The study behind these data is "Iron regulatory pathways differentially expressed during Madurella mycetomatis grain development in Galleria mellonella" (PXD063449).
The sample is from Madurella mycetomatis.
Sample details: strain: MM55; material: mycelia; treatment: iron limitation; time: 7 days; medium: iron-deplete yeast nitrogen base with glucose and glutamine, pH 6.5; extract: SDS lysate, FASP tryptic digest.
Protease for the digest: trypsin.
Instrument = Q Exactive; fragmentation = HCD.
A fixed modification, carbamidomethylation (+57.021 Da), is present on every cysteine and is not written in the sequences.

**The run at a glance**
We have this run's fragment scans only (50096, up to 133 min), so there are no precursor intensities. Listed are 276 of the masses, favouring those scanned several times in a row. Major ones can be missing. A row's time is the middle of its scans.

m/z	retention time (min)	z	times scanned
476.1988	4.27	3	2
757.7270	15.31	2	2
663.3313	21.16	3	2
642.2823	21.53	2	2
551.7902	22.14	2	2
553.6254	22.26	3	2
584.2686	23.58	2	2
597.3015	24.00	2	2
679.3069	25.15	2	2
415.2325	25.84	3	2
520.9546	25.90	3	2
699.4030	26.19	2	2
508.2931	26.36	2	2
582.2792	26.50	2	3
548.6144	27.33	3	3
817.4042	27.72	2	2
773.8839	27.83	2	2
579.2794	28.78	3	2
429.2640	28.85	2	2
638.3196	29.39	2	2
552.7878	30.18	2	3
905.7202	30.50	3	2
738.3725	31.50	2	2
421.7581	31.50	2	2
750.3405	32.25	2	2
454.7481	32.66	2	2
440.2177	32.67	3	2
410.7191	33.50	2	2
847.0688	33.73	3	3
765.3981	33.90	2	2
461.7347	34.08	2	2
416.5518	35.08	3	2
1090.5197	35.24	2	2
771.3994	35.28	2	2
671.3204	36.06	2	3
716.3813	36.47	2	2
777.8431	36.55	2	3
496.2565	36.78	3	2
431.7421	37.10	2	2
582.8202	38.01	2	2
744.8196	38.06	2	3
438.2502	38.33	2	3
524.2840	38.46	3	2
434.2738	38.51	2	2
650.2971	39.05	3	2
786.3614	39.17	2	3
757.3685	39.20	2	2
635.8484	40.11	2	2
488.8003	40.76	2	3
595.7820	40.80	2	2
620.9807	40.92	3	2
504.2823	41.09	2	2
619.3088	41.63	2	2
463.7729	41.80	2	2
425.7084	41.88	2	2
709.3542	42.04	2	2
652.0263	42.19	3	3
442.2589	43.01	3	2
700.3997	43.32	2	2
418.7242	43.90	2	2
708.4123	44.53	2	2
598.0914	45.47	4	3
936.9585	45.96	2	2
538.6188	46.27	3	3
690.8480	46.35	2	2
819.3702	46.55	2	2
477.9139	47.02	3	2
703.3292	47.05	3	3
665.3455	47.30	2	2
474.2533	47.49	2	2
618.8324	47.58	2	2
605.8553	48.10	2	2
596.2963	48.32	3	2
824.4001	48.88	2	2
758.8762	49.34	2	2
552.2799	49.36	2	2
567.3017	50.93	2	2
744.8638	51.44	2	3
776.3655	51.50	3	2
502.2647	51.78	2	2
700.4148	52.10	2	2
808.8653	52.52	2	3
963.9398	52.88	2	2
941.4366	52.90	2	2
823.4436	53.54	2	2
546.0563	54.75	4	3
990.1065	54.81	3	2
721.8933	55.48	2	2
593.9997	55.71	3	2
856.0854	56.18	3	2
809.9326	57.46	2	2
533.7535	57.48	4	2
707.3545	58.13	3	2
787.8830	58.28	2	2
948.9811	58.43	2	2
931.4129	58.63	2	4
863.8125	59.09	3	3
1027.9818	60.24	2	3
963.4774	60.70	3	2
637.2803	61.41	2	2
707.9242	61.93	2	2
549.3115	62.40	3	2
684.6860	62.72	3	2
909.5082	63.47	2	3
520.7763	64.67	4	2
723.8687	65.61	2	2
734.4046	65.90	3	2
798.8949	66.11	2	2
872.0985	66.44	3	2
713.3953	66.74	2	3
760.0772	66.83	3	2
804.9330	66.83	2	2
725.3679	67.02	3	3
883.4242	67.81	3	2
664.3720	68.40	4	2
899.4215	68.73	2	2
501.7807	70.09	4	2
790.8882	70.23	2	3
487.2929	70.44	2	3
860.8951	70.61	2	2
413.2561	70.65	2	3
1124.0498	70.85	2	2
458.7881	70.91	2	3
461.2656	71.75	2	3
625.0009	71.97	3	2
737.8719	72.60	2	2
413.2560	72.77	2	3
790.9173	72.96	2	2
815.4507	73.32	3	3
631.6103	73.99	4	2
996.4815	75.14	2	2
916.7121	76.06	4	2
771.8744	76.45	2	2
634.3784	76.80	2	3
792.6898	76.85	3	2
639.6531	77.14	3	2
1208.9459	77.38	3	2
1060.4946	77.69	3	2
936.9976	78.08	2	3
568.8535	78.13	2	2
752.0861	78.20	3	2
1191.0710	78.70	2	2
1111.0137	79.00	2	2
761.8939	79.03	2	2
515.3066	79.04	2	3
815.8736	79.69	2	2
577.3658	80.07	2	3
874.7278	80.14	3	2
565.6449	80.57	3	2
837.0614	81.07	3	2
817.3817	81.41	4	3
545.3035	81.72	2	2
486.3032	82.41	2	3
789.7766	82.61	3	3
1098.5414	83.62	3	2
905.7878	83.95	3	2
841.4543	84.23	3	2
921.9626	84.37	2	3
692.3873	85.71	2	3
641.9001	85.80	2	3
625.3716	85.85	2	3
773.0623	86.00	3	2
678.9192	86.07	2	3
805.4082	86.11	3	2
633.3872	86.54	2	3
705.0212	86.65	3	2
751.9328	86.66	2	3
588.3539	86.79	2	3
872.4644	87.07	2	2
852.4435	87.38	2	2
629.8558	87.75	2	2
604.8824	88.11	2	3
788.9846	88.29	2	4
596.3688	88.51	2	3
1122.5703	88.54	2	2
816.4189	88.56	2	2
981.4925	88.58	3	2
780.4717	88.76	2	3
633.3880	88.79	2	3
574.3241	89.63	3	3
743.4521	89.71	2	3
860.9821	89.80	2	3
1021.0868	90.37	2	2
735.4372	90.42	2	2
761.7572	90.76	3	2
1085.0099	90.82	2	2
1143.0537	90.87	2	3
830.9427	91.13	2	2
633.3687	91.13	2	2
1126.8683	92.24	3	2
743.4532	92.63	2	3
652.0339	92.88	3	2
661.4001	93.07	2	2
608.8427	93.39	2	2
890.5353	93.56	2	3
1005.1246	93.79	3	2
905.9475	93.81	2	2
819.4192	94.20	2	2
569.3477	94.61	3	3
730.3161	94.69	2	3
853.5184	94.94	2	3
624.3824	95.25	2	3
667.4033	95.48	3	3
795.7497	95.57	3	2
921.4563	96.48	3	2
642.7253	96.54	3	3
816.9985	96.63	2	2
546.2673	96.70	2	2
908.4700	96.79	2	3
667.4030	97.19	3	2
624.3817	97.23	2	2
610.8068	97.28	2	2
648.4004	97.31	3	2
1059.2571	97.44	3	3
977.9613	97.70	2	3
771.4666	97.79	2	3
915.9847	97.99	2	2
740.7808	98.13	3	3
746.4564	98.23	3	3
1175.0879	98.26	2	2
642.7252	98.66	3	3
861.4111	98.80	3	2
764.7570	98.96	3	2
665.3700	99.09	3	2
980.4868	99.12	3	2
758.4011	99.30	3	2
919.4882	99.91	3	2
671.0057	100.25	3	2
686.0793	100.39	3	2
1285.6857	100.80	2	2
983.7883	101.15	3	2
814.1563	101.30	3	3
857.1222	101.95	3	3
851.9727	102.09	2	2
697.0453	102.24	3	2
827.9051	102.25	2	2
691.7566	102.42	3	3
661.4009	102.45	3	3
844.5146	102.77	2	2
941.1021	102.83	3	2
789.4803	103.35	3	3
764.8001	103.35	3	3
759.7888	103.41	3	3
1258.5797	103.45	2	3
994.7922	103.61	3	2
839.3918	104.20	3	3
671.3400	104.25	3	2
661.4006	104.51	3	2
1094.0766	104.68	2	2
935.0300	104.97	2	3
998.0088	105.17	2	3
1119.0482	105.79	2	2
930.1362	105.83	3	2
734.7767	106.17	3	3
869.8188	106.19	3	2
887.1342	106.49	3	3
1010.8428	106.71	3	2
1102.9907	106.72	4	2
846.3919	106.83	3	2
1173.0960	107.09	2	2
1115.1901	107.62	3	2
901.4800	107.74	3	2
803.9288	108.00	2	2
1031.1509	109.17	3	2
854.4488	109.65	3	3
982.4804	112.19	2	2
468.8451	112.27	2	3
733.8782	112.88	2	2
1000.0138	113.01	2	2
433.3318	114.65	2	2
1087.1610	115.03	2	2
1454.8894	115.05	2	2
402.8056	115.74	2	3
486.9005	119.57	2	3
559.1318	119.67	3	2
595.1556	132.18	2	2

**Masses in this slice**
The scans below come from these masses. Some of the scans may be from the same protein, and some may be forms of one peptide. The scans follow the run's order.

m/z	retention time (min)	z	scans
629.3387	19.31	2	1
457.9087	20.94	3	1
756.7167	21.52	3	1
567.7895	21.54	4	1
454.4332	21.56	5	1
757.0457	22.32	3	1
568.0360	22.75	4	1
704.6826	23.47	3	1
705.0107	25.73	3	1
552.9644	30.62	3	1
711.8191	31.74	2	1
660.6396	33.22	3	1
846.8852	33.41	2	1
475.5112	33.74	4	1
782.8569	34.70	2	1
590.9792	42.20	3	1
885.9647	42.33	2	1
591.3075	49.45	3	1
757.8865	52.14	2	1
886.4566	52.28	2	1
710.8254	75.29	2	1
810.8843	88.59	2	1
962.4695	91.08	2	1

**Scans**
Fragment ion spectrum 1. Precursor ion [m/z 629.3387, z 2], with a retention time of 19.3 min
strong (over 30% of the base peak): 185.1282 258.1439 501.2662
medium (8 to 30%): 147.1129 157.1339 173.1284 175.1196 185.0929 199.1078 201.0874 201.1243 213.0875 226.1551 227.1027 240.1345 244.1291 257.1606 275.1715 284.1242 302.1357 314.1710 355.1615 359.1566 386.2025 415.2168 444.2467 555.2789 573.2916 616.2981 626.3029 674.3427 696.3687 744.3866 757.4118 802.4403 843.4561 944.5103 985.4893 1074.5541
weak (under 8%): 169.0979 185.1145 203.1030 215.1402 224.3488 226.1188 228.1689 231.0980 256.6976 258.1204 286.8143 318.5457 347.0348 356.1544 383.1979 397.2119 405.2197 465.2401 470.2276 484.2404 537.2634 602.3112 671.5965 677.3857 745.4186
Candidate: LAETVKDPEQK
Match confidence: high
From: UTP--glucose-1-phosphate uridylyltransferase (MMYC01_210161, A0A175VPZ3)
Matched peaks: 147.1129 -> y1 | 275.1715 -> y2 | 501.2662 -> y4 | 616.2981 -> y5 | 744.3866 -> y6 | 843.4561 -> y7 | 944.5103 -> y8 | 185.1282 -> b2 | 314.1710 -> b3 | 415.2168 -> b4 | 757.4118 -> b7 | 257.1606 -> y2-H2O | 258.1439 -> y2-NH3 | 386.2025 -> y3-H2O | 484.2404 -> y4-NH3 | 397.2119 -> b4-H2O | 157.1339 -> a2 | 173.1284 -> int(TV-CO) | 185.0929 -> int(DP-CO) | 199.1078 -> int(PE-CO) | 201.0874 -> int(AE) | 201.1243 -> int(TV) | 203.1030 -> int(ET-CO) | 213.0875 -> int(DP) | 227.1027 -> int(PE) | 228.1689 -> int(VK) | 231.0980 -> int(ET) | 244.1291 -> int(KD) | 284.1242 -> int(AET-H2O) | 302.1357 -> int(AET) | 355.1615 -> int(PEQ) | 444.2467 -> int(TVKD) | 470.2276 -> int(KDPE)

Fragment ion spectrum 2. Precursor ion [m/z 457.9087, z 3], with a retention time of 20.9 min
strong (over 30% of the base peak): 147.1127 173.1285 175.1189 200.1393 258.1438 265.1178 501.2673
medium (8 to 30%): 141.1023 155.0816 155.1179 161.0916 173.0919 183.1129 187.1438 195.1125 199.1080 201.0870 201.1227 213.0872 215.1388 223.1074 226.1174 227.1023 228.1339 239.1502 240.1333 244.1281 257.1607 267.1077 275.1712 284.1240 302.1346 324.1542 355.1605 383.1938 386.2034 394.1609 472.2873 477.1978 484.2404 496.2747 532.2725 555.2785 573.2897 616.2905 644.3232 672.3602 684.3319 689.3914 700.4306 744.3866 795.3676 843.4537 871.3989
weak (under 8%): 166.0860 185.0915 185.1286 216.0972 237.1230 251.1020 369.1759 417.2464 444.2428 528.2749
Relative to scan 1, this peptide measures about 114.04 Da heavier. Recurring here: that scan's y1, y2, y4, y5, y6 and y7.
Candidate: NLAETVKDPEQK
Match confidence: high
From: UTP--glucose-1-phosphate uridylyltransferase (MMYC01_210161, A0A175VPZ3)
Matched peaks: 147.1127 -> y1 | 275.1712 -> y2 | 501.2673 -> y4 | 616.2905 -> y5 | 744.3866 -> y6 | 843.4537 -> y7 | 228.1339 -> b2 | 257.1607 -> y2-H2O | 258.1438 -> y2-NH3 | 386.2034 -> y3-H2O | 484.2404 -> y4-NH3 | 528.2749 -> y9-H2O^2+ | 200.1393 -> a2 | 284.1240 -> int(AET-H2O) | 302.1346 -> int(AET) | 355.1605 -> int(PEQ) | 444.2428 -> int(TVKD)

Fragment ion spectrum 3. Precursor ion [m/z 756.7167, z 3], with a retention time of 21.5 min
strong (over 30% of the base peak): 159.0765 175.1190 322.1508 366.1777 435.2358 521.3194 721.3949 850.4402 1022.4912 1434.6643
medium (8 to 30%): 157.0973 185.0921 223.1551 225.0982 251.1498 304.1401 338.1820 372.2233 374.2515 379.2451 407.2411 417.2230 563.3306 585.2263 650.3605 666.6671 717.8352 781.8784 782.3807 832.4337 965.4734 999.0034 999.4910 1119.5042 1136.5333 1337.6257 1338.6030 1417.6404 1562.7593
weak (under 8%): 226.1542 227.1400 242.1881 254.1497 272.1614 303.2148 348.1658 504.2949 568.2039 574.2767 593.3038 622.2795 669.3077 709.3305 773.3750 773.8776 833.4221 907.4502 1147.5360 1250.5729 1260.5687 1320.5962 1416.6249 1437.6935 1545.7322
Candidate: SALPSHLKPSNNGDEAEFAKR
Match confidence: high
From: UTP--glucose-1-phosphate uridylyltransferase (MMYC01_210161, A0A175VPZ3)
Matched peaks: 175.1190 -> y1 | 303.2148 -> y2 | 374.2515 -> y3 | 521.3194 -> y4 | 650.3605 -> y5 | 721.3949 -> y6 | 850.4402 -> y7 | 965.4734 -> y8 | 1022.4912 -> y9 | 1136.5333 -> y10 | 1250.5729 -> y11 | 1337.6257 -> y12 | 669.3077 -> y12^2+ | 1434.6643 -> y13 | 717.8352 -> y13^2+ | 1562.7593 -> y14 | 781.8784 -> y14^2+ | 999.0034 -> y18^2+ | 159.0765 -> b2 | 272.1614 -> b3 | 593.3038 -> b6 | 504.2949 -> y4-NH3 | 832.4337 -> y7-H2O | 833.4221 -> y7-NH3 | 1119.5042 -> y10-NH3 | 1320.5962 -> y12-NH3 | 1417.6404 -> y13-NH3 | 709.3305 -> y13-NH3^2+ | 1545.7322 -> y14-NH3 | 773.3750 -> y14-NH3^2+ | 254.1497 -> b3-H2O | 157.0973 -> int(PS-CO) | 185.0921 -> int(PS) | 223.1551 -> int(HL-CO) | 225.0982 -> int(SH) | 226.1542 -> int(KP) | 242.1881 -> int(LK) | 251.1498 -> int(HL) | 304.1401 -> int(PSH-H2O) | 322.1508 -> int(PSH) | 338.1820 -> int(SHL) | 379.2451 -> int(HLK) | 435.2358 -> int(LPSH) | 563.3306 -> int(PSHLK) | 585.2263 -> int(PSNNGD) | 773.8776 -> y14-NH3^2+ iso1 | 782.3807 -> y14^2+ iso1

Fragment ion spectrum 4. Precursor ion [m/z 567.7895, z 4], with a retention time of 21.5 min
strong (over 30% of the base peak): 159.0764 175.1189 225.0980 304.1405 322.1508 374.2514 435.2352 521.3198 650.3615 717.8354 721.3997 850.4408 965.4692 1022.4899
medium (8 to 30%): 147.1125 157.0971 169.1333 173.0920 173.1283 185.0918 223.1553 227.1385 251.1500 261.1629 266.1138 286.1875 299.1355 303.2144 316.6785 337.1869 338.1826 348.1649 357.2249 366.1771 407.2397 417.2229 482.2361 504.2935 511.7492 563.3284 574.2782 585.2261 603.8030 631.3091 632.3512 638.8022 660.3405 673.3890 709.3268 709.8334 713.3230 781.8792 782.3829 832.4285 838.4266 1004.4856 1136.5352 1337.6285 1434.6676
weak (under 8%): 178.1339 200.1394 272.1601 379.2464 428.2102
The same neutral mass as scan 3, at another charge and at about the same time. Recurring here: scan 3's y6, y7, y8, y9, y10, y13, y13^2+ and y14^2+.
Candidate: SALPSHLKPSNNGDEAEFAKR
Match confidence: high
From: UTP--glucose-1-phosphate uridylyltransferase (MMYC01_210161, A0A175VPZ3)
Matched peaks: 175.1189 -> y1 | 303.2144 -> y2 | 374.2514 -> y3 | 521.3198 -> y4 | 261.1629 -> y4^2+ | 650.3615 -> y5 | 721.3997 -> y6 | 850.4408 -> y7 | 965.4692 -> y8 | 1022.4899 -> y9 | 511.7492 -> y9^2+ | 1136.5352 -> y10 | 1434.6676 -> y13 | 717.8354 -> y13^2+ | 781.8792 -> y14^2+ | 838.4266 -> y15^2+ | 159.0764 -> b2 | 272.1601 -> b3 | 435.2352 -> b13^3+ | 286.1875 -> y2-NH3 | 357.2249 -> y3-NH3 | 504.2935 -> y4-NH3 | 632.3512 -> y5-H2O | 316.6785 -> y5-H2O^2+ | 832.4285 -> y7-H2O | 1004.4856 -> y9-H2O | 709.3268 -> y13-NH3^2+ | 157.0971 -> int(PS-CO) | 185.0918 -> int(PS) | 200.1394 -> int(AK) | 223.1553 -> int(HL-CO) | 225.0980 -> int(SH) | 251.1500 -> int(HL) | 299.1355 -> int(PSN) | 304.1405 -> int(PSH-H2O) | 322.1508 -> int(PSH) | 338.1826 -> int(SHL) | 379.2464 -> int(HLK) | 563.3284 -> int(PSHLK) | 585.2261 -> int(PSNNGD) | 709.8334 -> y13-NH3^2+ iso1 | 782.3829 -> y14^2+ iso1

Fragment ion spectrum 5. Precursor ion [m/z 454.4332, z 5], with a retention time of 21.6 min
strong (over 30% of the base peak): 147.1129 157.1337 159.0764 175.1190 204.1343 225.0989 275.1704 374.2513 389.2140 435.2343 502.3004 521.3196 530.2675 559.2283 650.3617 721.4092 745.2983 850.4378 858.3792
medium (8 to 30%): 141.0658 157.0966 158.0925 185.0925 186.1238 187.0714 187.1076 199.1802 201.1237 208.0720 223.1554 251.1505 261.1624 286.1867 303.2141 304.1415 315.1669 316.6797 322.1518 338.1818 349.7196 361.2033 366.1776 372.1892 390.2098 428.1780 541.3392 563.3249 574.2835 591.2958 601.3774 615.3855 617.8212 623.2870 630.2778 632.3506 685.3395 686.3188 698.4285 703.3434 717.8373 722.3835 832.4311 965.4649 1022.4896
Same neutral mass as scan 4, at another charge and at about the same time. Recurring here: that scan's y3, y4, y4^2+, y5, y7, y8, y9 and y13^2+.
Candidate: SALPSHLKPSNNGDEAEFAKR
Match confidence: high
From: UTP--glucose-1-phosphate uridylyltransferase (MMYC01_210161, A0A175VPZ3)
Matched peaks: 175.1190 -> y1 | 303.2141 -> y2 | 374.2513 -> y3 | 521.3196 -> y4 | 261.1624 -> y4^2+ | 650.3617 -> y5 | 361.2033 -> y6^2+ | 850.4378 -> y7 | 965.4649 -> y8 | 1022.4896 -> y9 | 717.8373 -> y13^2+ | 159.0764 -> b2 | 435.2343 -> b13^3+ | 158.0925 -> y1-NH3 | 286.1867 -> y2-NH3 | 632.3506 -> y5-H2O | 316.6797 -> y5-H2O^2+ | 832.4311 -> y7-H2O | 141.0658 -> b2-H2O | 304.1415 -> int(PSH-H2O) | 322.1518 -> int(PSH) | 338.1818 -> int(SHL)

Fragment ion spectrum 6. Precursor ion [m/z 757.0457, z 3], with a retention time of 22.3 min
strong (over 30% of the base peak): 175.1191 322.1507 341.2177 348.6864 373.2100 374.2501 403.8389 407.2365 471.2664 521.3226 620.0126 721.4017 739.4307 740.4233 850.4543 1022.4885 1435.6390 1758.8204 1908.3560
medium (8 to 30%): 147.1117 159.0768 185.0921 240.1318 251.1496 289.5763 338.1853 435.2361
Compared with scan 5, this peptide measures about 0.99 Da heavier. Recurring here: scan 5's b2, y1, y3, y4, y7 and y9.
Candidate: SALPSHLKPSNN[+0.9840]GDEAEFAKR
Match confidence: fairly high
From: UTP--glucose-1-phosphate uridylyltransferase (MMYC01_210161, A0A175VPZ3)
Matched peaks: 175.1191 -> y1 | 374.2501 -> y3 | 521.3226 -> y4 | 721.4017 -> y6 | 850.4543 -> y7 | 1022.4885 -> y9 | 1435.6390 -> y13 | 159.0768 -> b2 | 185.0921 -> int(PS) | 251.1496 -> int(HL) | 322.1507 -> int(PSH) | 338.1853 -> int(SHL) | 435.2361 -> int(LPSH)

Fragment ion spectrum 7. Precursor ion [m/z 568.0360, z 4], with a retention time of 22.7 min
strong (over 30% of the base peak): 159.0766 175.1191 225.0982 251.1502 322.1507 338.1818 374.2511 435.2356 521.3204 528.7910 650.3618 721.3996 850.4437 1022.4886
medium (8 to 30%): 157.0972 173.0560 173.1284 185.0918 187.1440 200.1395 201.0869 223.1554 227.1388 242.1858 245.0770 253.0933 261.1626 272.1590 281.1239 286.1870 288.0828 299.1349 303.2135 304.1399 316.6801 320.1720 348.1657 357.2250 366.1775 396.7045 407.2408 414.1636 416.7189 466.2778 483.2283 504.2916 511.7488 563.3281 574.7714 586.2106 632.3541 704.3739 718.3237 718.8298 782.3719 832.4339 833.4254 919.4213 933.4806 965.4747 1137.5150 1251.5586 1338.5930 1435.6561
Same neutral mass as scan 6, in a different charge state and at about the same time. Recurring here: that scan's b2, y1, y3, y4, y6, y7, y9 and y13.
Candidate: SALPSHLKPSNN[+0.9840]GDEAEFAKR
Match confidence: high
From: UTP--glucose-1-phosphate uridylyltransferase (MMYC01_210161, A0A175VPZ3)
Matched peaks: 175.1191 -> y1 | 303.2135 -> y2 | 374.2511 -> y3 | 521.3204 -> y4 | 261.1626 -> y4^2+ | 650.3618 -> y5 | 721.3996 -> y6 | 850.4437 -> y7 | 965.4747 -> y8 | 1022.4886 -> y9 | 511.7488 -> y9^2+ | 1137.5150 -> y10 | 1251.5586 -> y11 | 1338.5930 -> y12 | 1435.6561 -> y13 | 718.3237 -> y13^2+ | 782.3719 -> y14^2+ | 159.0766 -> b2 | 272.1590 -> b3 | 466.2778 -> b9^2+ | 286.1870 -> y2-NH3 | 357.2250 -> y3-NH3 | 504.2916 -> y4-NH3 | 632.3541 -> y5-H2O | 316.6801 -> y5-H2O^2+ | 704.3739 -> y6-NH3 | 832.4339 -> y7-H2O | 833.4254 -> y7-NH3 | 416.7189 -> y7-H2O^2+ | 157.0972 -> int(PS-CO) | 173.0560 -> int(N[+0.9840]G) | 185.0918 -> int(PS) | 200.1395 -> int(AK) | 201.0869 -> int(EA) | 223.1554 -> int(HL-CO) | 225.0982 -> int(SH) | 242.1858 -> int(LK) | 245.0770 -> int(DE) | 251.1502 -> int(HL) | 281.1239 -> int(PSN-H2O) | 288.0828 -> int(N[+0.9840]GD) | 299.1349 -> int(PSN) | 304.1399 -> int(PSH-H2O) | 320.1720 -> int(SHL-H2O) | 322.1507 -> int(PSH) | 338.1818 -> int(SHL) | 414.1636 -> int(PSNN[+0.9840]) | 435.2356 -> int(LPSH) | 563.3281 -> int(PSHLK) | 586.2106 -> int(PSNN[+0.9840]GD) | 718.8298 -> y13^2+ iso1

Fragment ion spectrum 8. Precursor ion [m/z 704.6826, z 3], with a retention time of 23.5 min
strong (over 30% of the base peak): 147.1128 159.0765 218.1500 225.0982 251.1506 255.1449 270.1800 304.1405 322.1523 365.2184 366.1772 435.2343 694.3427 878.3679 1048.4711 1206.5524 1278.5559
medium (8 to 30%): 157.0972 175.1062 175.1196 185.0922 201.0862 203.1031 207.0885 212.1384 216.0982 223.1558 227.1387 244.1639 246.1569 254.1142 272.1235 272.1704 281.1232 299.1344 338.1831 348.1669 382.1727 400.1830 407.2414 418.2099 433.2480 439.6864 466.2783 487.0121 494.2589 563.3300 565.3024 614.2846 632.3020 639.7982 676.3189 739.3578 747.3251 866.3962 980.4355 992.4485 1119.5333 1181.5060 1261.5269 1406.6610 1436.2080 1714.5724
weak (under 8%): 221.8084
Compared with scan 3, the neutral mass is about 156.10 Da lighter. The peaks in common include that scan's b2. Moved by the same mass: scan 3's y2 to 147.1128 (y1 here), y3 to 218.1500 (y2 here), y4 to 365.2184 (y3 here), y5 to 494.2589 (y4 here), y6 to 565.3024 (y5 here).
Candidate: SALPSHLKPSNNGDEAEFAK
Match confidence: high
From: UTP--glucose-1-phosphate uridylyltransferase (MMYC01_210161, A0A175VPZ3)
Matched peaks: 147.1128 -> y1 | 218.1500 -> y2 | 365.2184 -> y3 | 494.2589 -> y4 | 565.3024 -> y5 | 694.3427 -> y6 | 866.3962 -> y8 | 980.4355 -> y9 | 1181.5060 -> y11 | 1278.5559 -> y12 | 1406.6610 -> y13 | 159.0765 -> b2 | 466.2783 -> b9^2+ | 676.3189 -> y6-H2O | 1261.5269 -> y12-NH3 | 244.1639 -> a3 | 281.1232 -> int(PSN-H2O) | 299.1344 -> int(PSN) | 304.1405 -> int(PSH-H2O) | 322.1523 -> int(PSH) | 338.1831 -> int(SHL) | 435.2343 -> int(LPSH) | 563.3300 -> int(PSHLK)

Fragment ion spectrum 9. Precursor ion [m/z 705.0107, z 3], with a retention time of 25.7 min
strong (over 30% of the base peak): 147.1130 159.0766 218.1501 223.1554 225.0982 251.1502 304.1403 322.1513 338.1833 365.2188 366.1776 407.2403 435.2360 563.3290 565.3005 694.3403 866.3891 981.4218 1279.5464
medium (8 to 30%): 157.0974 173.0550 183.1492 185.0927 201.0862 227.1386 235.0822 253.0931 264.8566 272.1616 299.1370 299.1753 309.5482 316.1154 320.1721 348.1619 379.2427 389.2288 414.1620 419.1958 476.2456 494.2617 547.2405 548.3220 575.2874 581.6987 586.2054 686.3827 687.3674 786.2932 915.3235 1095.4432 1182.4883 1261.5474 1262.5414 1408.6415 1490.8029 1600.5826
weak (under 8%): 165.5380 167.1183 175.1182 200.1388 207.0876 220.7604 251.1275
Against scan 8, this peptide measures about 0.98 Da heavier. The peaks in common include that scan's b2, y1, y2, y3, y4, y5, y6 and y8. Moved by the same mass: scan 8's y9 to 981.4218, y11 to 1182.4883, y12 to 1279.5464.
Candidate: SALPSHLKPSNN[+0.9840]GDEAEFAK
Match confidence: high
From: UTP--glucose-1-phosphate uridylyltransferase (MMYC01_210161, A0A175VPZ3)
Matched peaks: 147.1130 -> y1 | 218.1501 -> y2 | 365.2188 -> y3 | 494.2617 -> y4 | 565.3005 -> y5 | 694.3403 -> y6 | 866.3891 -> y8 | 981.4218 -> y9 | 1182.4883 -> y11 | 1279.5464 -> y12 | 159.0766 -> b2 | 272.1616 -> b3 | 200.1388 -> y2-H2O | 476.2456 -> y4-H2O | 157.0974 -> int(PS-CO) | 173.0550 -> int(N[+0.9840]G) | 185.0927 -> int(PS) | 201.0862 -> int(EA) | 207.0876 -> int(SH-H2O) | 223.1554 -> int(HL-CO) | 225.0982 -> int(SH) | 251.1502 -> int(HL) | 299.1370 -> int(PSN) | 304.1403 -> int(PSH-H2O) | 316.1154 -> int(DEA) | 320.1721 -> int(SHL-H2O) | 322.1513 -> int(PSH) | 338.1833 -> int(SHL) | 379.2427 -> int(HLK) | 414.1620 -> int(PSNN[+0.9840]) | 419.1958 -> int(AEFA) | 435.2360 -> int(LPSH) | 563.3290 -> int(PSHLK)

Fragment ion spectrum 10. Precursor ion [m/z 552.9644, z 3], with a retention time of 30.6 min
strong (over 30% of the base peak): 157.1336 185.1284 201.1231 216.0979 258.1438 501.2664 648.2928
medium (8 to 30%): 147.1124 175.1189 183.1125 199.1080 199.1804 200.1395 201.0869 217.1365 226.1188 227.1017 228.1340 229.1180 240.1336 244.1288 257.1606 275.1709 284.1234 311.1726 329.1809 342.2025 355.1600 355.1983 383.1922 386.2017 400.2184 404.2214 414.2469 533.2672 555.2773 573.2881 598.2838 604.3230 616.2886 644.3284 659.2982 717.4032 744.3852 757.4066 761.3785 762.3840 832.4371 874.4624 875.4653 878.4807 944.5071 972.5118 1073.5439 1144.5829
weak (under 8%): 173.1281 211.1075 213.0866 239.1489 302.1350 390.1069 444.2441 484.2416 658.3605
Against scan 2, the neutral mass is about 285.17 Da heavier. The peaks in common include that scan's y1, y2, y4, y5 and y6.
Candidate: ALTNLAETVKDPEQK
Match confidence: high
From: UTP--glucose-1-phosphate uridylyltransferase (MMYC01_210161, A0A175VPZ3)
Matched peaks: 147.1124 -> y1 | 275.1709 -> y2 | 501.2664 -> y4 | 616.2886 -> y5 | 744.3852 -> y6 | 944.5071 -> y8 | 1073.5439 -> y9 | 1144.5829 -> y10 | 185.1284 -> b2 | 400.2184 -> b4 | 257.1606 -> y2-H2O | 258.1438 -> y2-NH3 | 386.2017 -> y3-H2O | 484.2416 -> y4-NH3 | 598.2838 -> y5-H2O | 383.1922 -> b4-NH3 | 157.1336 -> a2 | 284.1234 -> int(AET-H2O) | 302.1350 -> int(AET) | 311.1726 -> int(LTN-H2O) | 329.1809 -> int(LTN) | 355.1600 -> int(PEQ) | 444.2441 -> int(TVKD)

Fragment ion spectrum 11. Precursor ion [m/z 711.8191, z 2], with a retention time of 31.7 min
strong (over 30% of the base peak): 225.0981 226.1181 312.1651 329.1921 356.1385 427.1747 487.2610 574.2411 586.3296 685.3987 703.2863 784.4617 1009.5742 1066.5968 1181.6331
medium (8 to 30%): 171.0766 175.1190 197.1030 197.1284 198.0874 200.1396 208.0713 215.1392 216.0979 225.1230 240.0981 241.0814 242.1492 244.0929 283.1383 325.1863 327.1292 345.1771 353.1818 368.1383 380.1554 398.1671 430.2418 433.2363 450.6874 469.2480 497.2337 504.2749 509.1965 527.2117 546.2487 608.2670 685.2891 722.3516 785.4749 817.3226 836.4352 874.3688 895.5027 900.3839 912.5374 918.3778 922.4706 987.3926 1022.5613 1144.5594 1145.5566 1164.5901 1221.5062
Candidate: SHMAFENTSTNIA
Match confidence: high
From: UTP--glucose-1-phosphate uridylyltransferase (MMYC01_210161, A0A175VPZ3)
Matched peaks: 225.0981 -> b2 | 356.1385 -> b3 | 427.1747 -> b4 | 574.2411 -> b5 | 703.2863 -> b6 | 817.3226 -> b7 | 918.3778 -> b8 | 450.6874 -> b8-H2O^2+ | 987.3926 -> b9-H2O | 197.1030 -> a2 | 546.2487 -> a5

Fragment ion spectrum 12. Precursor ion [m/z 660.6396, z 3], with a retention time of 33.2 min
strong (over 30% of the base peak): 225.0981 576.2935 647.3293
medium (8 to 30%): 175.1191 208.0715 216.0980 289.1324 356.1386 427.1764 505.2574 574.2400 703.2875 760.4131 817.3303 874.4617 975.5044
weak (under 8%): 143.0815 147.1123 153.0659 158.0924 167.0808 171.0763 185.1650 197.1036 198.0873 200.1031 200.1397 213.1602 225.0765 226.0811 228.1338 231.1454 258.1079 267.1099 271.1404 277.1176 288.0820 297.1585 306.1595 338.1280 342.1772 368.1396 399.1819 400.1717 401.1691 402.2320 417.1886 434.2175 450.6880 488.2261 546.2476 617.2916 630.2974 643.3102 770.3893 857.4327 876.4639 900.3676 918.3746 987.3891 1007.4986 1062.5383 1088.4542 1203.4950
Compared with scan 11, this peptide measures about 557.27 Da heavier. The peaks in common include that scan's b2, b3, b4, b5, b6, b7 and b8.
Candidate: SHMAFENTSTNIAAAQMR
Match confidence: high
From: UTP--glucose-1-phosphate uridylyltransferase (MMYC01_210161, A0A175VPZ3)
Matched peaks: 175.1191 -> y1 | 306.1595 -> y2 | 434.2175 -> y3 | 505.2574 -> y4 | 576.2935 -> y5 | 647.3293 -> y6 | 760.4131 -> y7 | 874.4617 -> y8 | 975.5044 -> y9 | 1062.5383 -> y10 | 225.0981 -> b2 | 356.1386 -> b3 | 427.1764 -> b4 | 574.2400 -> b5 | 703.2875 -> b6 | 817.3303 -> b7 | 918.3746 -> b8 | 158.0924 -> y1-NH3 | 289.1324 -> y2-NH3 | 417.1886 -> y3-NH3 | 488.2261 -> y4-NH3 | 630.2974 -> y6-NH3 | 857.4327 -> y8-NH3 | 338.1280 -> b3-H2O | 900.3676 -> b8-H2O | 450.6880 -> b8-H2O^2+ | 1088.4542 -> b10-H2O | 197.1036 -> a2 | 399.1819 -> a4 | 546.2476 -> a5 | 143.0815 -> int(AA) | 198.0873 -> int(NT-H2O) | 200.1031 -> int(AQ) | 200.1397 -> int(NI-CO) | 216.0980 -> int(NT) | 228.1338 -> int(NI) | 271.1404 -> int(AAQ) | 277.1176 -> int(FE) | 342.1772 -> int(AAAQ)

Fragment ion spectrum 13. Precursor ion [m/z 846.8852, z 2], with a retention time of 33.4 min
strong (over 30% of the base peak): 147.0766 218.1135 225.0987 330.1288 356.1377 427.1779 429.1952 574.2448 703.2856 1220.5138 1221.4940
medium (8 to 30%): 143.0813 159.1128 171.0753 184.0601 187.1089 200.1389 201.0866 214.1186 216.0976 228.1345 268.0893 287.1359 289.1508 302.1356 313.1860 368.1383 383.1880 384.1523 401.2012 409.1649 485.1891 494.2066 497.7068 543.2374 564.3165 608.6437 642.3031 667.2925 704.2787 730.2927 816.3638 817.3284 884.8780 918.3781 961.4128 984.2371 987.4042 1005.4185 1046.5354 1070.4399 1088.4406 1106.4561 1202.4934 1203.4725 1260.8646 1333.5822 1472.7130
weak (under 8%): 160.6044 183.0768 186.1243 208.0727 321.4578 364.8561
Compared with scan 11, this peptide measures about 270.13 Da heavier. The peaks in common include that scan's b2, b3, b4, b5, b6, b7 and b8.
Candidate: SHMAFENTSTNIAAAQ
Match confidence: high
From: UTP--glucose-1-phosphate uridylyltransferase (MMYC01_210161, A0A175VPZ3)
Matched peaks: 147.0766 -> y1 | 218.1135 -> y2 | 289.1508 -> y3 | 225.0987 -> b2 | 356.1377 -> b3 | 427.1779 -> b4 | 574.2448 -> b5 | 703.2856 -> b6 | 817.3284 -> b7 | 918.3781 -> b8 | 1005.4185 -> b9 | 1106.4561 -> b10 | 1220.5138 -> b11 | 1333.5822 -> b12 | 667.2925 -> b12^2+ | 201.0866 -> y2-NH3 | 409.1649 -> b4-H2O | 987.4042 -> b9-H2O | 494.2066 -> b9-H2O^2+ | 1088.4406 -> b10-H2O | 1202.4934 -> b11-H2O | 1203.4725 -> b11-NH3 | 143.0813 -> int(AA) | 200.1389 -> int(NI-CO) | 214.1186 -> int(AAA) | 216.0976 -> int(NT) | 228.1345 -> int(NI)

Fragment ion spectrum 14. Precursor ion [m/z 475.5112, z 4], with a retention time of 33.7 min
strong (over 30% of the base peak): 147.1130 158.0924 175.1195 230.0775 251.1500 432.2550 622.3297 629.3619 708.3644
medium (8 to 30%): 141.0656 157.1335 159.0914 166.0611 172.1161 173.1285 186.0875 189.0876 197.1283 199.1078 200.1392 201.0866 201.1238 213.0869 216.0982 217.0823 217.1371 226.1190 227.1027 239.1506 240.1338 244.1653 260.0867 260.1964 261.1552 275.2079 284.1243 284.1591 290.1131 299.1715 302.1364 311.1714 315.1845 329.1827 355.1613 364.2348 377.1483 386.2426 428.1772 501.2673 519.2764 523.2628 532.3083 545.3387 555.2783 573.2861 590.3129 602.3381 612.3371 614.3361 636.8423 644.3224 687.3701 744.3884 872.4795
Candidate: NALTNLAETVKDPEQKK
Match confidence: high
From: UTP--glucose-1-phosphate uridylyltransferase (MMYC01_210161, A0A175VPZ3)
Matched peaks: 147.1130 -> y1 | 275.2079 -> y2 | 532.3083 -> y4 | 629.3619 -> y5 | 315.1845 -> y5^2+ | 744.3884 -> y6 | 872.4795 -> y7 | 636.8423 -> y11^2+ | 186.0875 -> b2 | 299.1715 -> b3 | 386.2426 -> y3-NH3 | 612.3371 -> y5-NH3 | 158.0924 -> a2 | 284.1243 -> int(AET-H2O) | 302.1364 -> int(AET) | 311.1714 -> int(LTN-H2O) | 329.1827 -> int(LTN) | 355.1613 -> int(PEQ)

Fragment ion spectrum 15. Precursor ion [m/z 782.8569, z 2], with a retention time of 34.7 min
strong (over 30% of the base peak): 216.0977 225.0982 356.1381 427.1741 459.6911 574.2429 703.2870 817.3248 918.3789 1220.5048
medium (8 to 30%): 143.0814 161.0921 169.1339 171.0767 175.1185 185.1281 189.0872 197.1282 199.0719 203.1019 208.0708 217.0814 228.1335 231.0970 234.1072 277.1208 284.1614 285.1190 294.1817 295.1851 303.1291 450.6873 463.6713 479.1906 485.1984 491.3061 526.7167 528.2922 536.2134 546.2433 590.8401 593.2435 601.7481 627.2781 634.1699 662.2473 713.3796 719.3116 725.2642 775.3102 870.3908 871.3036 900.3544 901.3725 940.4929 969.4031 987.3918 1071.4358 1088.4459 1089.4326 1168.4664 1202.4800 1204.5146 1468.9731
Relative to scan 13, the neutral mass is about 128.06 Da lighter. Shared peaks include scan 13's b2, b3, b4, b5, b6, b7, b8 and b11. Shifted by that mass: scan 13's y3 to 161.0921 (y2 here).
Candidate: SHMAFENTSTNIAAA
Match confidence: high
From: UTP--glucose-1-phosphate uridylyltransferase (MMYC01_210161, A0A175VPZ3)
Matched peaks: 161.0921 -> y2 | 225.0982 -> b2 | 356.1381 -> b3 | 427.1741 -> b4 | 574.2429 -> b5 | 703.2870 -> b6 | 817.3248 -> b7 | 918.3789 -> b8 | 459.6911 -> b8^2+ | 1220.5048 -> b11 | 143.0814 -> y2-H2O | 450.6873 -> b8-H2O^2+ | 987.3918 -> b9-H2O | 1088.4459 -> b10-H2O | 1089.4326 -> b10-NH3 | 1202.4800 -> b11-H2O | 601.7481 -> b11-H2O^2+ | 171.0767 -> int(TS-H2O) | 185.1281 -> int(IA) | 189.0872 -> int(TS) | 216.0977 -> int(NT) | 228.1335 -> int(NI) | 285.1190 -> int(NTS-H2O) | 303.1291 -> int(NTS)

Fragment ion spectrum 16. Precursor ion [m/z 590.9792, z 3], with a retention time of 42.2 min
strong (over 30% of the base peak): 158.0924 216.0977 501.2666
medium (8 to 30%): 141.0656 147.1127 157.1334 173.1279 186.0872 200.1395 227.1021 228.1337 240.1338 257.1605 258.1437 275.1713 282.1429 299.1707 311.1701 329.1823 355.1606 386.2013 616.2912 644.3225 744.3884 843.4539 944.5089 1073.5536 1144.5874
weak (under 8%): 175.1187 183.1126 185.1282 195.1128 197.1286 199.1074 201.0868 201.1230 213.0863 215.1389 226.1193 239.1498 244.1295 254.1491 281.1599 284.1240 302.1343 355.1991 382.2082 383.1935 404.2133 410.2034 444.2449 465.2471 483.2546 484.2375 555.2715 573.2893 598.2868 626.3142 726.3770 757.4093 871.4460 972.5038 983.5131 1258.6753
Compared with scan 10, this peptide measures about 114.04 Da heavier. The peaks in common include that scan's y1, y2, y4, y5, y6, y8, y9 and y10. Shifted by that mass: that scan's b2 to 299.1707 (b3 here).
Candidate: NALTNLAETVKDPEQK
Match confidence: high
From: UTP--glucose-1-phosphate uridylyltransferase (MMYC01_210161, A0A175VPZ3)
Matched peaks: 147.1127 -> y1 | 275.1713 -> y2 | 404.2133 -> y3 | 501.2666 -> y4 | 616.2912 -> y5 | 744.3884 -> y6 | 843.4539 -> y7 | 944.5089 -> y8 | 1073.5536 -> y9 | 1144.5874 -> y10 | 186.0872 -> b2 | 299.1707 -> b3 | 257.1605 -> y2-H2O | 258.1437 -> y2-NH3 | 386.2013 -> y3-H2O | 483.2546 -> y4-H2O | 484.2375 -> y4-NH3 | 598.2868 -> y5-H2O | 726.3770 -> y6-H2O | 281.1599 -> b3-H2O | 282.1429 -> b3-NH3 | 382.2082 -> b4-H2O | 383.1935 -> b4-NH3 | 158.0924 -> a2 | 157.1334 -> int(AL-CO) | 173.1279 -> int(TV-CO) | 183.1126 -> int(TV-H2O) | 185.1282 -> int(AL) | 197.1286 -> int(LT-H2O) | 199.1074 -> int(PE-CO) | 200.1395 -> int(NL-CO) | 201.0868 -> int(AE) | 201.1230 -> int(TV) | 213.0863 -> int(DP) | 215.1389 -> int(LT) | 216.0977 -> int(TN) | 227.1021 -> int(PE) | 228.1337 -> int(NL) | 244.1295 -> int(KD) | 284.1240 -> int(AET-H2O) | 302.1343 -> int(AET) | 311.1701 -> int(LTN-H2O) | 329.1823 -> int(LTN) | 355.1606 -> int(PEQ) | 444.2449 -> int(TVKD)

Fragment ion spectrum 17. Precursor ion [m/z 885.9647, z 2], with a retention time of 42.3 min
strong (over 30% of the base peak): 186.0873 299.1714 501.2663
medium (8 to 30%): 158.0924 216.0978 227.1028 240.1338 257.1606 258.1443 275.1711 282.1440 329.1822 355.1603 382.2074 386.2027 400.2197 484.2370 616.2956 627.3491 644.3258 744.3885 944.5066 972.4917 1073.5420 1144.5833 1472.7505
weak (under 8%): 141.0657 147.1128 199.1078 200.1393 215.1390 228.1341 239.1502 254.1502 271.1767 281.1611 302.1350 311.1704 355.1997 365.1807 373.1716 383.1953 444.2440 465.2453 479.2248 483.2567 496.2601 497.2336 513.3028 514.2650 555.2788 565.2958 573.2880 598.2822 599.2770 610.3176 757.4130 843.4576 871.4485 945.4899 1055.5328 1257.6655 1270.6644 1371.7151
The same neutral mass as scan 16, at another charge and at about the same time. Shared peaks include that scan's y2, y4, y5, y6, y7, y8, y9 and y10.
Candidate: NALTNLAETVKDPEQK
Match confidence: high
From: UTP--glucose-1-phosphate uridylyltransferase (MMYC01_210161, A0A175VPZ3)
Matched peaks: 147.1128 -> y1 | 275.1711 -> y2 | 501.2663 -> y4 | 616.2956 -> y5 | 744.3885 -> y6 | 843.4576 -> y7 | 944.5066 -> y8 | 1073.5420 -> y9 | 1144.5833 -> y10 | 1257.6655 -> y11 | 1371.7151 -> y12 | 1472.7505 -> y13 | 186.0873 -> b2 | 299.1714 -> b3 | 400.2197 -> b4 | 514.2650 -> b5 | 627.3491 -> b6 | 1270.6644 -> b12 | 257.1606 -> y2-H2O | 258.1443 -> y2-NH3 | 386.2027 -> y3-H2O | 483.2567 -> y4-H2O | 484.2370 -> y4-NH3 | 598.2822 -> y5-H2O | 1055.5328 -> y9-H2O | 281.1611 -> b3-H2O | 282.1440 -> b3-NH3 | 382.2074 -> b4-H2O | 383.1953 -> b4-NH3 | 497.2336 -> b5-NH3 | 610.3176 -> b6-NH3 | 158.0924 -> a2 | 271.1767 -> a3 | 199.1078 -> int(PE-CO) | 200.1393 -> int(NL-CO) | 215.1390 -> int(LT) | 216.0978 -> int(TN) | 227.1028 -> int(PE) | 228.1341 -> int(NL) | 302.1350 -> int(AET) | 311.1704 -> int(LTN-H2O) | 329.1822 -> int(LTN) | 355.1603 -> int(PEQ) | 444.2440 -> int(TVKD)

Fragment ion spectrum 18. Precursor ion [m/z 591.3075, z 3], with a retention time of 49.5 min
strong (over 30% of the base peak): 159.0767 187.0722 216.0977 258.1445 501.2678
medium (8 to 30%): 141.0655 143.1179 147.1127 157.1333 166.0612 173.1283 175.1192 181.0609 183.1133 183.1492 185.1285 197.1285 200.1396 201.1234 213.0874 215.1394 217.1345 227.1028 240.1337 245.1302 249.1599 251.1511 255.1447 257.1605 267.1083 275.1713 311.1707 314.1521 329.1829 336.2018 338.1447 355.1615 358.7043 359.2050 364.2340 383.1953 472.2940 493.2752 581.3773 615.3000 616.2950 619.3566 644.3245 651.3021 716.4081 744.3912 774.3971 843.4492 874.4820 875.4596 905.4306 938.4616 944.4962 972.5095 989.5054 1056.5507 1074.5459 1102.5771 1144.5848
Relative to scan 16, the neutral mass is about 0.98 Da heavier. The peaks in common include that scan's y1, y2, y4, y5, y6, y7, y8 and y10. Shifted by that mass: that scan's b2 to 187.0722.
Candidate: N[+0.9840]ALTNLAETVKDPEQK
Match confidence: fairly high
From: UTP--glucose-1-phosphate uridylyltransferase (MMYC01_210161, A0A175VPZ3)
Matched peaks: 147.1127 -> y1 | 275.1713 -> y2 | 501.2678 -> y4 | 616.2950 -> y5 | 744.3912 -> y6 | 843.4492 -> y7 | 944.4962 -> y8 | 1144.5848 -> y10 | 187.0722 -> b2 | 257.1605 -> y2-H2O | 258.1445 -> y2-NH3 | 383.1953 -> b4-H2O | 159.0767 -> a2 | 311.1707 -> int(LTN-H2O) | 329.1829 -> int(LTN) | 355.1615 -> int(PEQ)

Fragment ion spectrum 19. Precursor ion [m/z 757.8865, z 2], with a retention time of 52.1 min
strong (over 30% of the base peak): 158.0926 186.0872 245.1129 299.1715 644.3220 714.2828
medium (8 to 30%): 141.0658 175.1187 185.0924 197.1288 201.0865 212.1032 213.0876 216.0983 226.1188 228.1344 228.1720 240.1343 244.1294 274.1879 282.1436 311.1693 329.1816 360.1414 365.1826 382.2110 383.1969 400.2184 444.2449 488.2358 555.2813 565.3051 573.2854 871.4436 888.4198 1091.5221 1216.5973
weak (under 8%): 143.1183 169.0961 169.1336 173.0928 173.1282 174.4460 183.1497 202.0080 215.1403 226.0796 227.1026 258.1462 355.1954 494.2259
Compared with scan 17, the neutral mass is about 256.16 Da lighter. Recurring here: scan 17's b2, b3 and b4. Shifted by that mass: that scan's y4 to 245.1129 (y2 here), y5 to 360.1414 (y3 here), y6 to 488.2358 (y4 here), y10 to 888.4198 (y8 here), y13 to 1216.5973 (y11 here).
Candidate: NALTNLAETVKDPE
Match confidence: high
From: UTP--glucose-1-phosphate uridylyltransferase (MMYC01_210161, A0A175VPZ3)
Matched peaks: 245.1129 -> y2 | 360.1414 -> y3 | 488.2358 -> y4 | 888.4198 -> y8 | 1216.5973 -> y11 | 186.0872 -> b2 | 299.1715 -> b3 | 400.2184 -> b4 | 227.1026 -> y2-H2O | 282.1436 -> b3-NH3 | 382.2110 -> b4-H2O | 383.1969 -> b4-NH3 | 158.0926 -> a2 | 311.1693 -> int(LTN-H2O) | 329.1816 -> int(LTN) | 444.2449 -> int(TVKD)

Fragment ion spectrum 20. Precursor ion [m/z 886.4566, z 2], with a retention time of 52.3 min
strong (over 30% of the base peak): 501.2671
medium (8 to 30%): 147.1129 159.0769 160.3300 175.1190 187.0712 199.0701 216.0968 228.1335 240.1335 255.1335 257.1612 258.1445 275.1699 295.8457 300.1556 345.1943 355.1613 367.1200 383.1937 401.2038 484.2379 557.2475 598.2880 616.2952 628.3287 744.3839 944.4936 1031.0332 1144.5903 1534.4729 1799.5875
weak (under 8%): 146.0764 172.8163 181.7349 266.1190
The same neutral mass as scan 18, at another charge, but 3 min later. Shared peaks include that scan's b2, y1, y2, y4, y5, y6, y8 and y10.
Candidate: N[+0.9840]ALTNLAETVKDPEQK
Match confidence: high
From: UTP--glucose-1-phosphate uridylyltransferase (MMYC01_210161, A0A175VPZ3)
Matched peaks: 147.1129 -> y1 | 275.1699 -> y2 | 501.2671 -> y4 | 616.2952 -> y5 | 744.3839 -> y6 | 944.4936 -> y8 | 1144.5903 -> y10 | 187.0712 -> b2 | 300.1556 -> b3 | 401.2038 -> b4 | 628.3287 -> b6 | 257.1612 -> y2-H2O | 258.1445 -> y2-NH3 | 484.2379 -> y4-NH3 | 598.2880 -> y5-H2O | 383.1937 -> b4-H2O | 159.0769 -> a2 | 216.0968 -> int(TN) | 228.1335 -> int(NL) | 355.1613 -> int(PEQ)

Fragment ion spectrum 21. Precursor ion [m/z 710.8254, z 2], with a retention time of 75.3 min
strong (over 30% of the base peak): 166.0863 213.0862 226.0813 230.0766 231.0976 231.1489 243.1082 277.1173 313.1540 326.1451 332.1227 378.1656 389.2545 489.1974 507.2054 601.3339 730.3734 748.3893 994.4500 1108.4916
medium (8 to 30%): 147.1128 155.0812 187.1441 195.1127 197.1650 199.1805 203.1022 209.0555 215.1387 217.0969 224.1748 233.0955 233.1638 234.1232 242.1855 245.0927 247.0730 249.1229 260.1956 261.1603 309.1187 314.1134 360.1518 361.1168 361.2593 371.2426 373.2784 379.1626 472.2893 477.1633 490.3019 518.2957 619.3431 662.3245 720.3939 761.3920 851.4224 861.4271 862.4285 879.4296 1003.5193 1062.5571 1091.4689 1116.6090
Candidate: KLFETEMDNFF
Match confidence: high
From: UTP--glucose-1-phosphate uridylyltransferase (MMYC01_210161, A0A175VPZ3)
Matched peaks: 166.0863 -> y1 | 313.1540 -> y2 | 242.1855 -> b2 | 389.2545 -> b3 | 518.2957 -> b4 | 619.3431 -> b5 | 748.3893 -> b6 | 879.4296 -> b7 | 994.4500 -> b8 | 1108.4916 -> b9 | 224.1748 -> b2-H2O | 371.2426 -> b3-H2O | 601.3339 -> b5-H2O | 730.3734 -> b6-H2O | 861.4271 -> b7-H2O | 1091.4689 -> b9-NH3 | 361.2593 -> a3 | 490.3019 -> a4 | 720.3939 -> a6 | 360.1518 -> int(FET-H2O) | 361.1168 -> int(MDN) | 378.1656 -> int(FET) | 477.1633 -> int(TEMD) | 507.2054 -> int(FETE) | 862.4285 -> b7-H2O iso1

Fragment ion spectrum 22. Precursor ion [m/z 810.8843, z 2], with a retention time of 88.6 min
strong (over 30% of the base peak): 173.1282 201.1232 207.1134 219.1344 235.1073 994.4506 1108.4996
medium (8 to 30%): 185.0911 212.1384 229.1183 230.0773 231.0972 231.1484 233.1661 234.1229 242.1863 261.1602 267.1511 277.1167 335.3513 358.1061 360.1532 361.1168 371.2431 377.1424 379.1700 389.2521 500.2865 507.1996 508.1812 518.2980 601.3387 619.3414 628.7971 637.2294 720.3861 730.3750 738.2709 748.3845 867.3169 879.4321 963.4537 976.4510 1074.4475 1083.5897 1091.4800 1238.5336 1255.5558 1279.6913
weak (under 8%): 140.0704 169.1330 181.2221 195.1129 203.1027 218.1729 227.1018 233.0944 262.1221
Relative to scan 21, the neutral mass is about 200.12 Da heavier. The peaks in common include scan 21's b2, b3, b4, b5, b6, b7, b8 and b9.
Candidate: KLFETEMDNFFSL
Match confidence: high
From: UTP--glucose-1-phosphate uridylyltransferase (MMYC01_210161, A0A175VPZ3)
Matched peaks: 219.1344 -> y2 | 242.1863 -> b2 | 389.2521 -> b3 | 518.2980 -> b4 | 619.3414 -> b5 | 748.3845 -> b6 | 879.4321 -> b7 | 994.4506 -> b8 | 1108.4996 -> b9 | 1255.5558 -> b10 | 201.1232 -> y2-H2O | 371.2431 -> b3-H2O | 500.2865 -> b4-H2O | 601.3387 -> b5-H2O | 730.3750 -> b6-H2O | 976.4510 -> b8-H2O | 1091.4800 -> b9-NH3 | 1238.5336 -> b10-NH3 | 720.3861 -> a6 | 203.1027 -> int(ET-CO) | 207.1134 -> int(FS-CO) | 230.0773 -> int(DN) | 231.0972 -> int(ET) | 233.1661 -> int(LF-CO) | 235.1073 -> int(FS) | 261.1602 -> int(LF) | 277.1167 -> int(FE) | 361.1168 -> int(MDN) | 377.1424 -> int(DNF) | 508.1812 -> int(MDNF)

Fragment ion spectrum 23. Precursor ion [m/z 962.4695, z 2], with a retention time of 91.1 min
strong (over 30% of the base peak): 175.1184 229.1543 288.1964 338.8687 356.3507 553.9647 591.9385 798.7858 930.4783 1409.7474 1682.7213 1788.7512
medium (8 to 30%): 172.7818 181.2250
Candidate: KLFETEMDNFFSLFR
Match confidence: low
From: UTP--glucose-1-phosphate uridylyltransferase (MMYC01_210161, A0A175VPZ3), if the peptide is right
Matched peaks: 175.1184 -> y1 | 930.4783 -> y7 | 1682.7213 -> y13

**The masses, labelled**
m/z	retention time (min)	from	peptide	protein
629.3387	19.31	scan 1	LAETVKDPEQK	UTP--glucose-1-phosphate uridylyltransferase (A0A175VPZ3)
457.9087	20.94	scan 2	NLAETVKDPEQK	UTP--glucose-1-phosphate uridylyltransferase (A0A175VPZ3)
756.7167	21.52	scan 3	SALPSHLKPSNNGDEAEFAKR	UTP--glucose-1-phosphate uridylyltransferase (A0A175VPZ3)
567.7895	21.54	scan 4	SALPSHLKPSNNGDEAEFAKR	UTP--glucose-1-phosphate uridylyltransferase (A0A175VPZ3)
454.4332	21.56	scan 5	SALPSHLKPSNNGDEAEFAKR	UTP--glucose-1-phosphate uridylyltransferase (A0A175VPZ3)
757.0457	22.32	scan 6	SALPSHLKPSNN[+0.9840]GDEAEFAKR	UTP--glucose-1-phosphate uridylyltransferase (A0A175VPZ3)
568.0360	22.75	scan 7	SALPSHLKPSNN[+0.9840]GDEAEFAKR	UTP--glucose-1-phosphate uridylyltransferase (A0A175VPZ3)
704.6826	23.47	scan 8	SALPSHLKPSNNGDEAEFAK	UTP--glucose-1-phosphate uridylyltransferase (A0A175VPZ3)
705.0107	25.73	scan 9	SALPSHLKPSNN[+0.9840]GDEAEFAK	UTP--glucose-1-phosphate uridylyltransferase (A0A175VPZ3)
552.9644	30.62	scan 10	ALTNLAETVKDPEQK	UTP--glucose-1-phosphate uridylyltransferase (A0A175VPZ3)
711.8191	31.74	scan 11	SHMAFENTSTNIA	UTP--glucose-1-phosphate uridylyltransferase (A0A175VPZ3)
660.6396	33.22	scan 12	SHMAFENTSTNIAAAQMR	UTP--glucose-1-phosphate uridylyltransferase (A0A175VPZ3)
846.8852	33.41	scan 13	SHMAFENTSTNIAAAQ	UTP--glucose-1-phosphate uridylyltransferase (A0A175VPZ3)
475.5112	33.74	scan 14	NALTNLAETVKDPEQKK	UTP--glucose-1-phosphate uridylyltransferase (A0A175VPZ3)
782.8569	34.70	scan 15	SHMAFENTSTNIAAA	UTP--glucose-1-phosphate uridylyltransferase (A0A175VPZ3)
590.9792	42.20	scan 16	NALTNLAETVKDPEQK	UTP--glucose-1-phosphate uridylyltransferase (A0A175VPZ3)
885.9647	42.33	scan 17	NALTNLAETVKDPEQK	UTP--glucose-1-phosphate uridylyltransferase (A0A175VPZ3)
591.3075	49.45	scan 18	N[+0.9840]ALTNLAETVKDPEQK	UTP--glucose-1-phosphate uridylyltransferase (A0A175VPZ3)
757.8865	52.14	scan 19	NALTNLAETVKDPE	UTP--glucose-1-phosphate uridylyltransferase (A0A175VPZ3)
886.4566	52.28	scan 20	N[+0.9840]ALTNLAETVKDPEQK	UTP--glucose-1-phosphate uridylyltransferase (A0A175VPZ3)
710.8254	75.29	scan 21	KLFETEMDNFF	UTP--glucose-1-phosphate uridylyltransferase (A0A175VPZ3)
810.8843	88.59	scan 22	KLFETEMDNFFSL	UTP--glucose-1-phosphate uridylyltransferase (A0A175VPZ3)
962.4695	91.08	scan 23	KLFETEMDNFFSLFR (uncertain)	UTP--glucose-1-phosphate uridylyltransferase (A0A175VPZ3), if the peptide is right

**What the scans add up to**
- Scans 1, 2, 3, 4, 5, 6, 7, 8, 9, 10, 11, 12, 13, 14, 15, 16, 17, 18, 19, 20, 21 and 22: 14 peptides of UTP--glucose-1-phosphate uridylyltransferase (MMYC01_210161, A0A175VPZ3). These scans cover residues 8-28 and 35-81 of its 524 residues. Scan 23 may belong here too.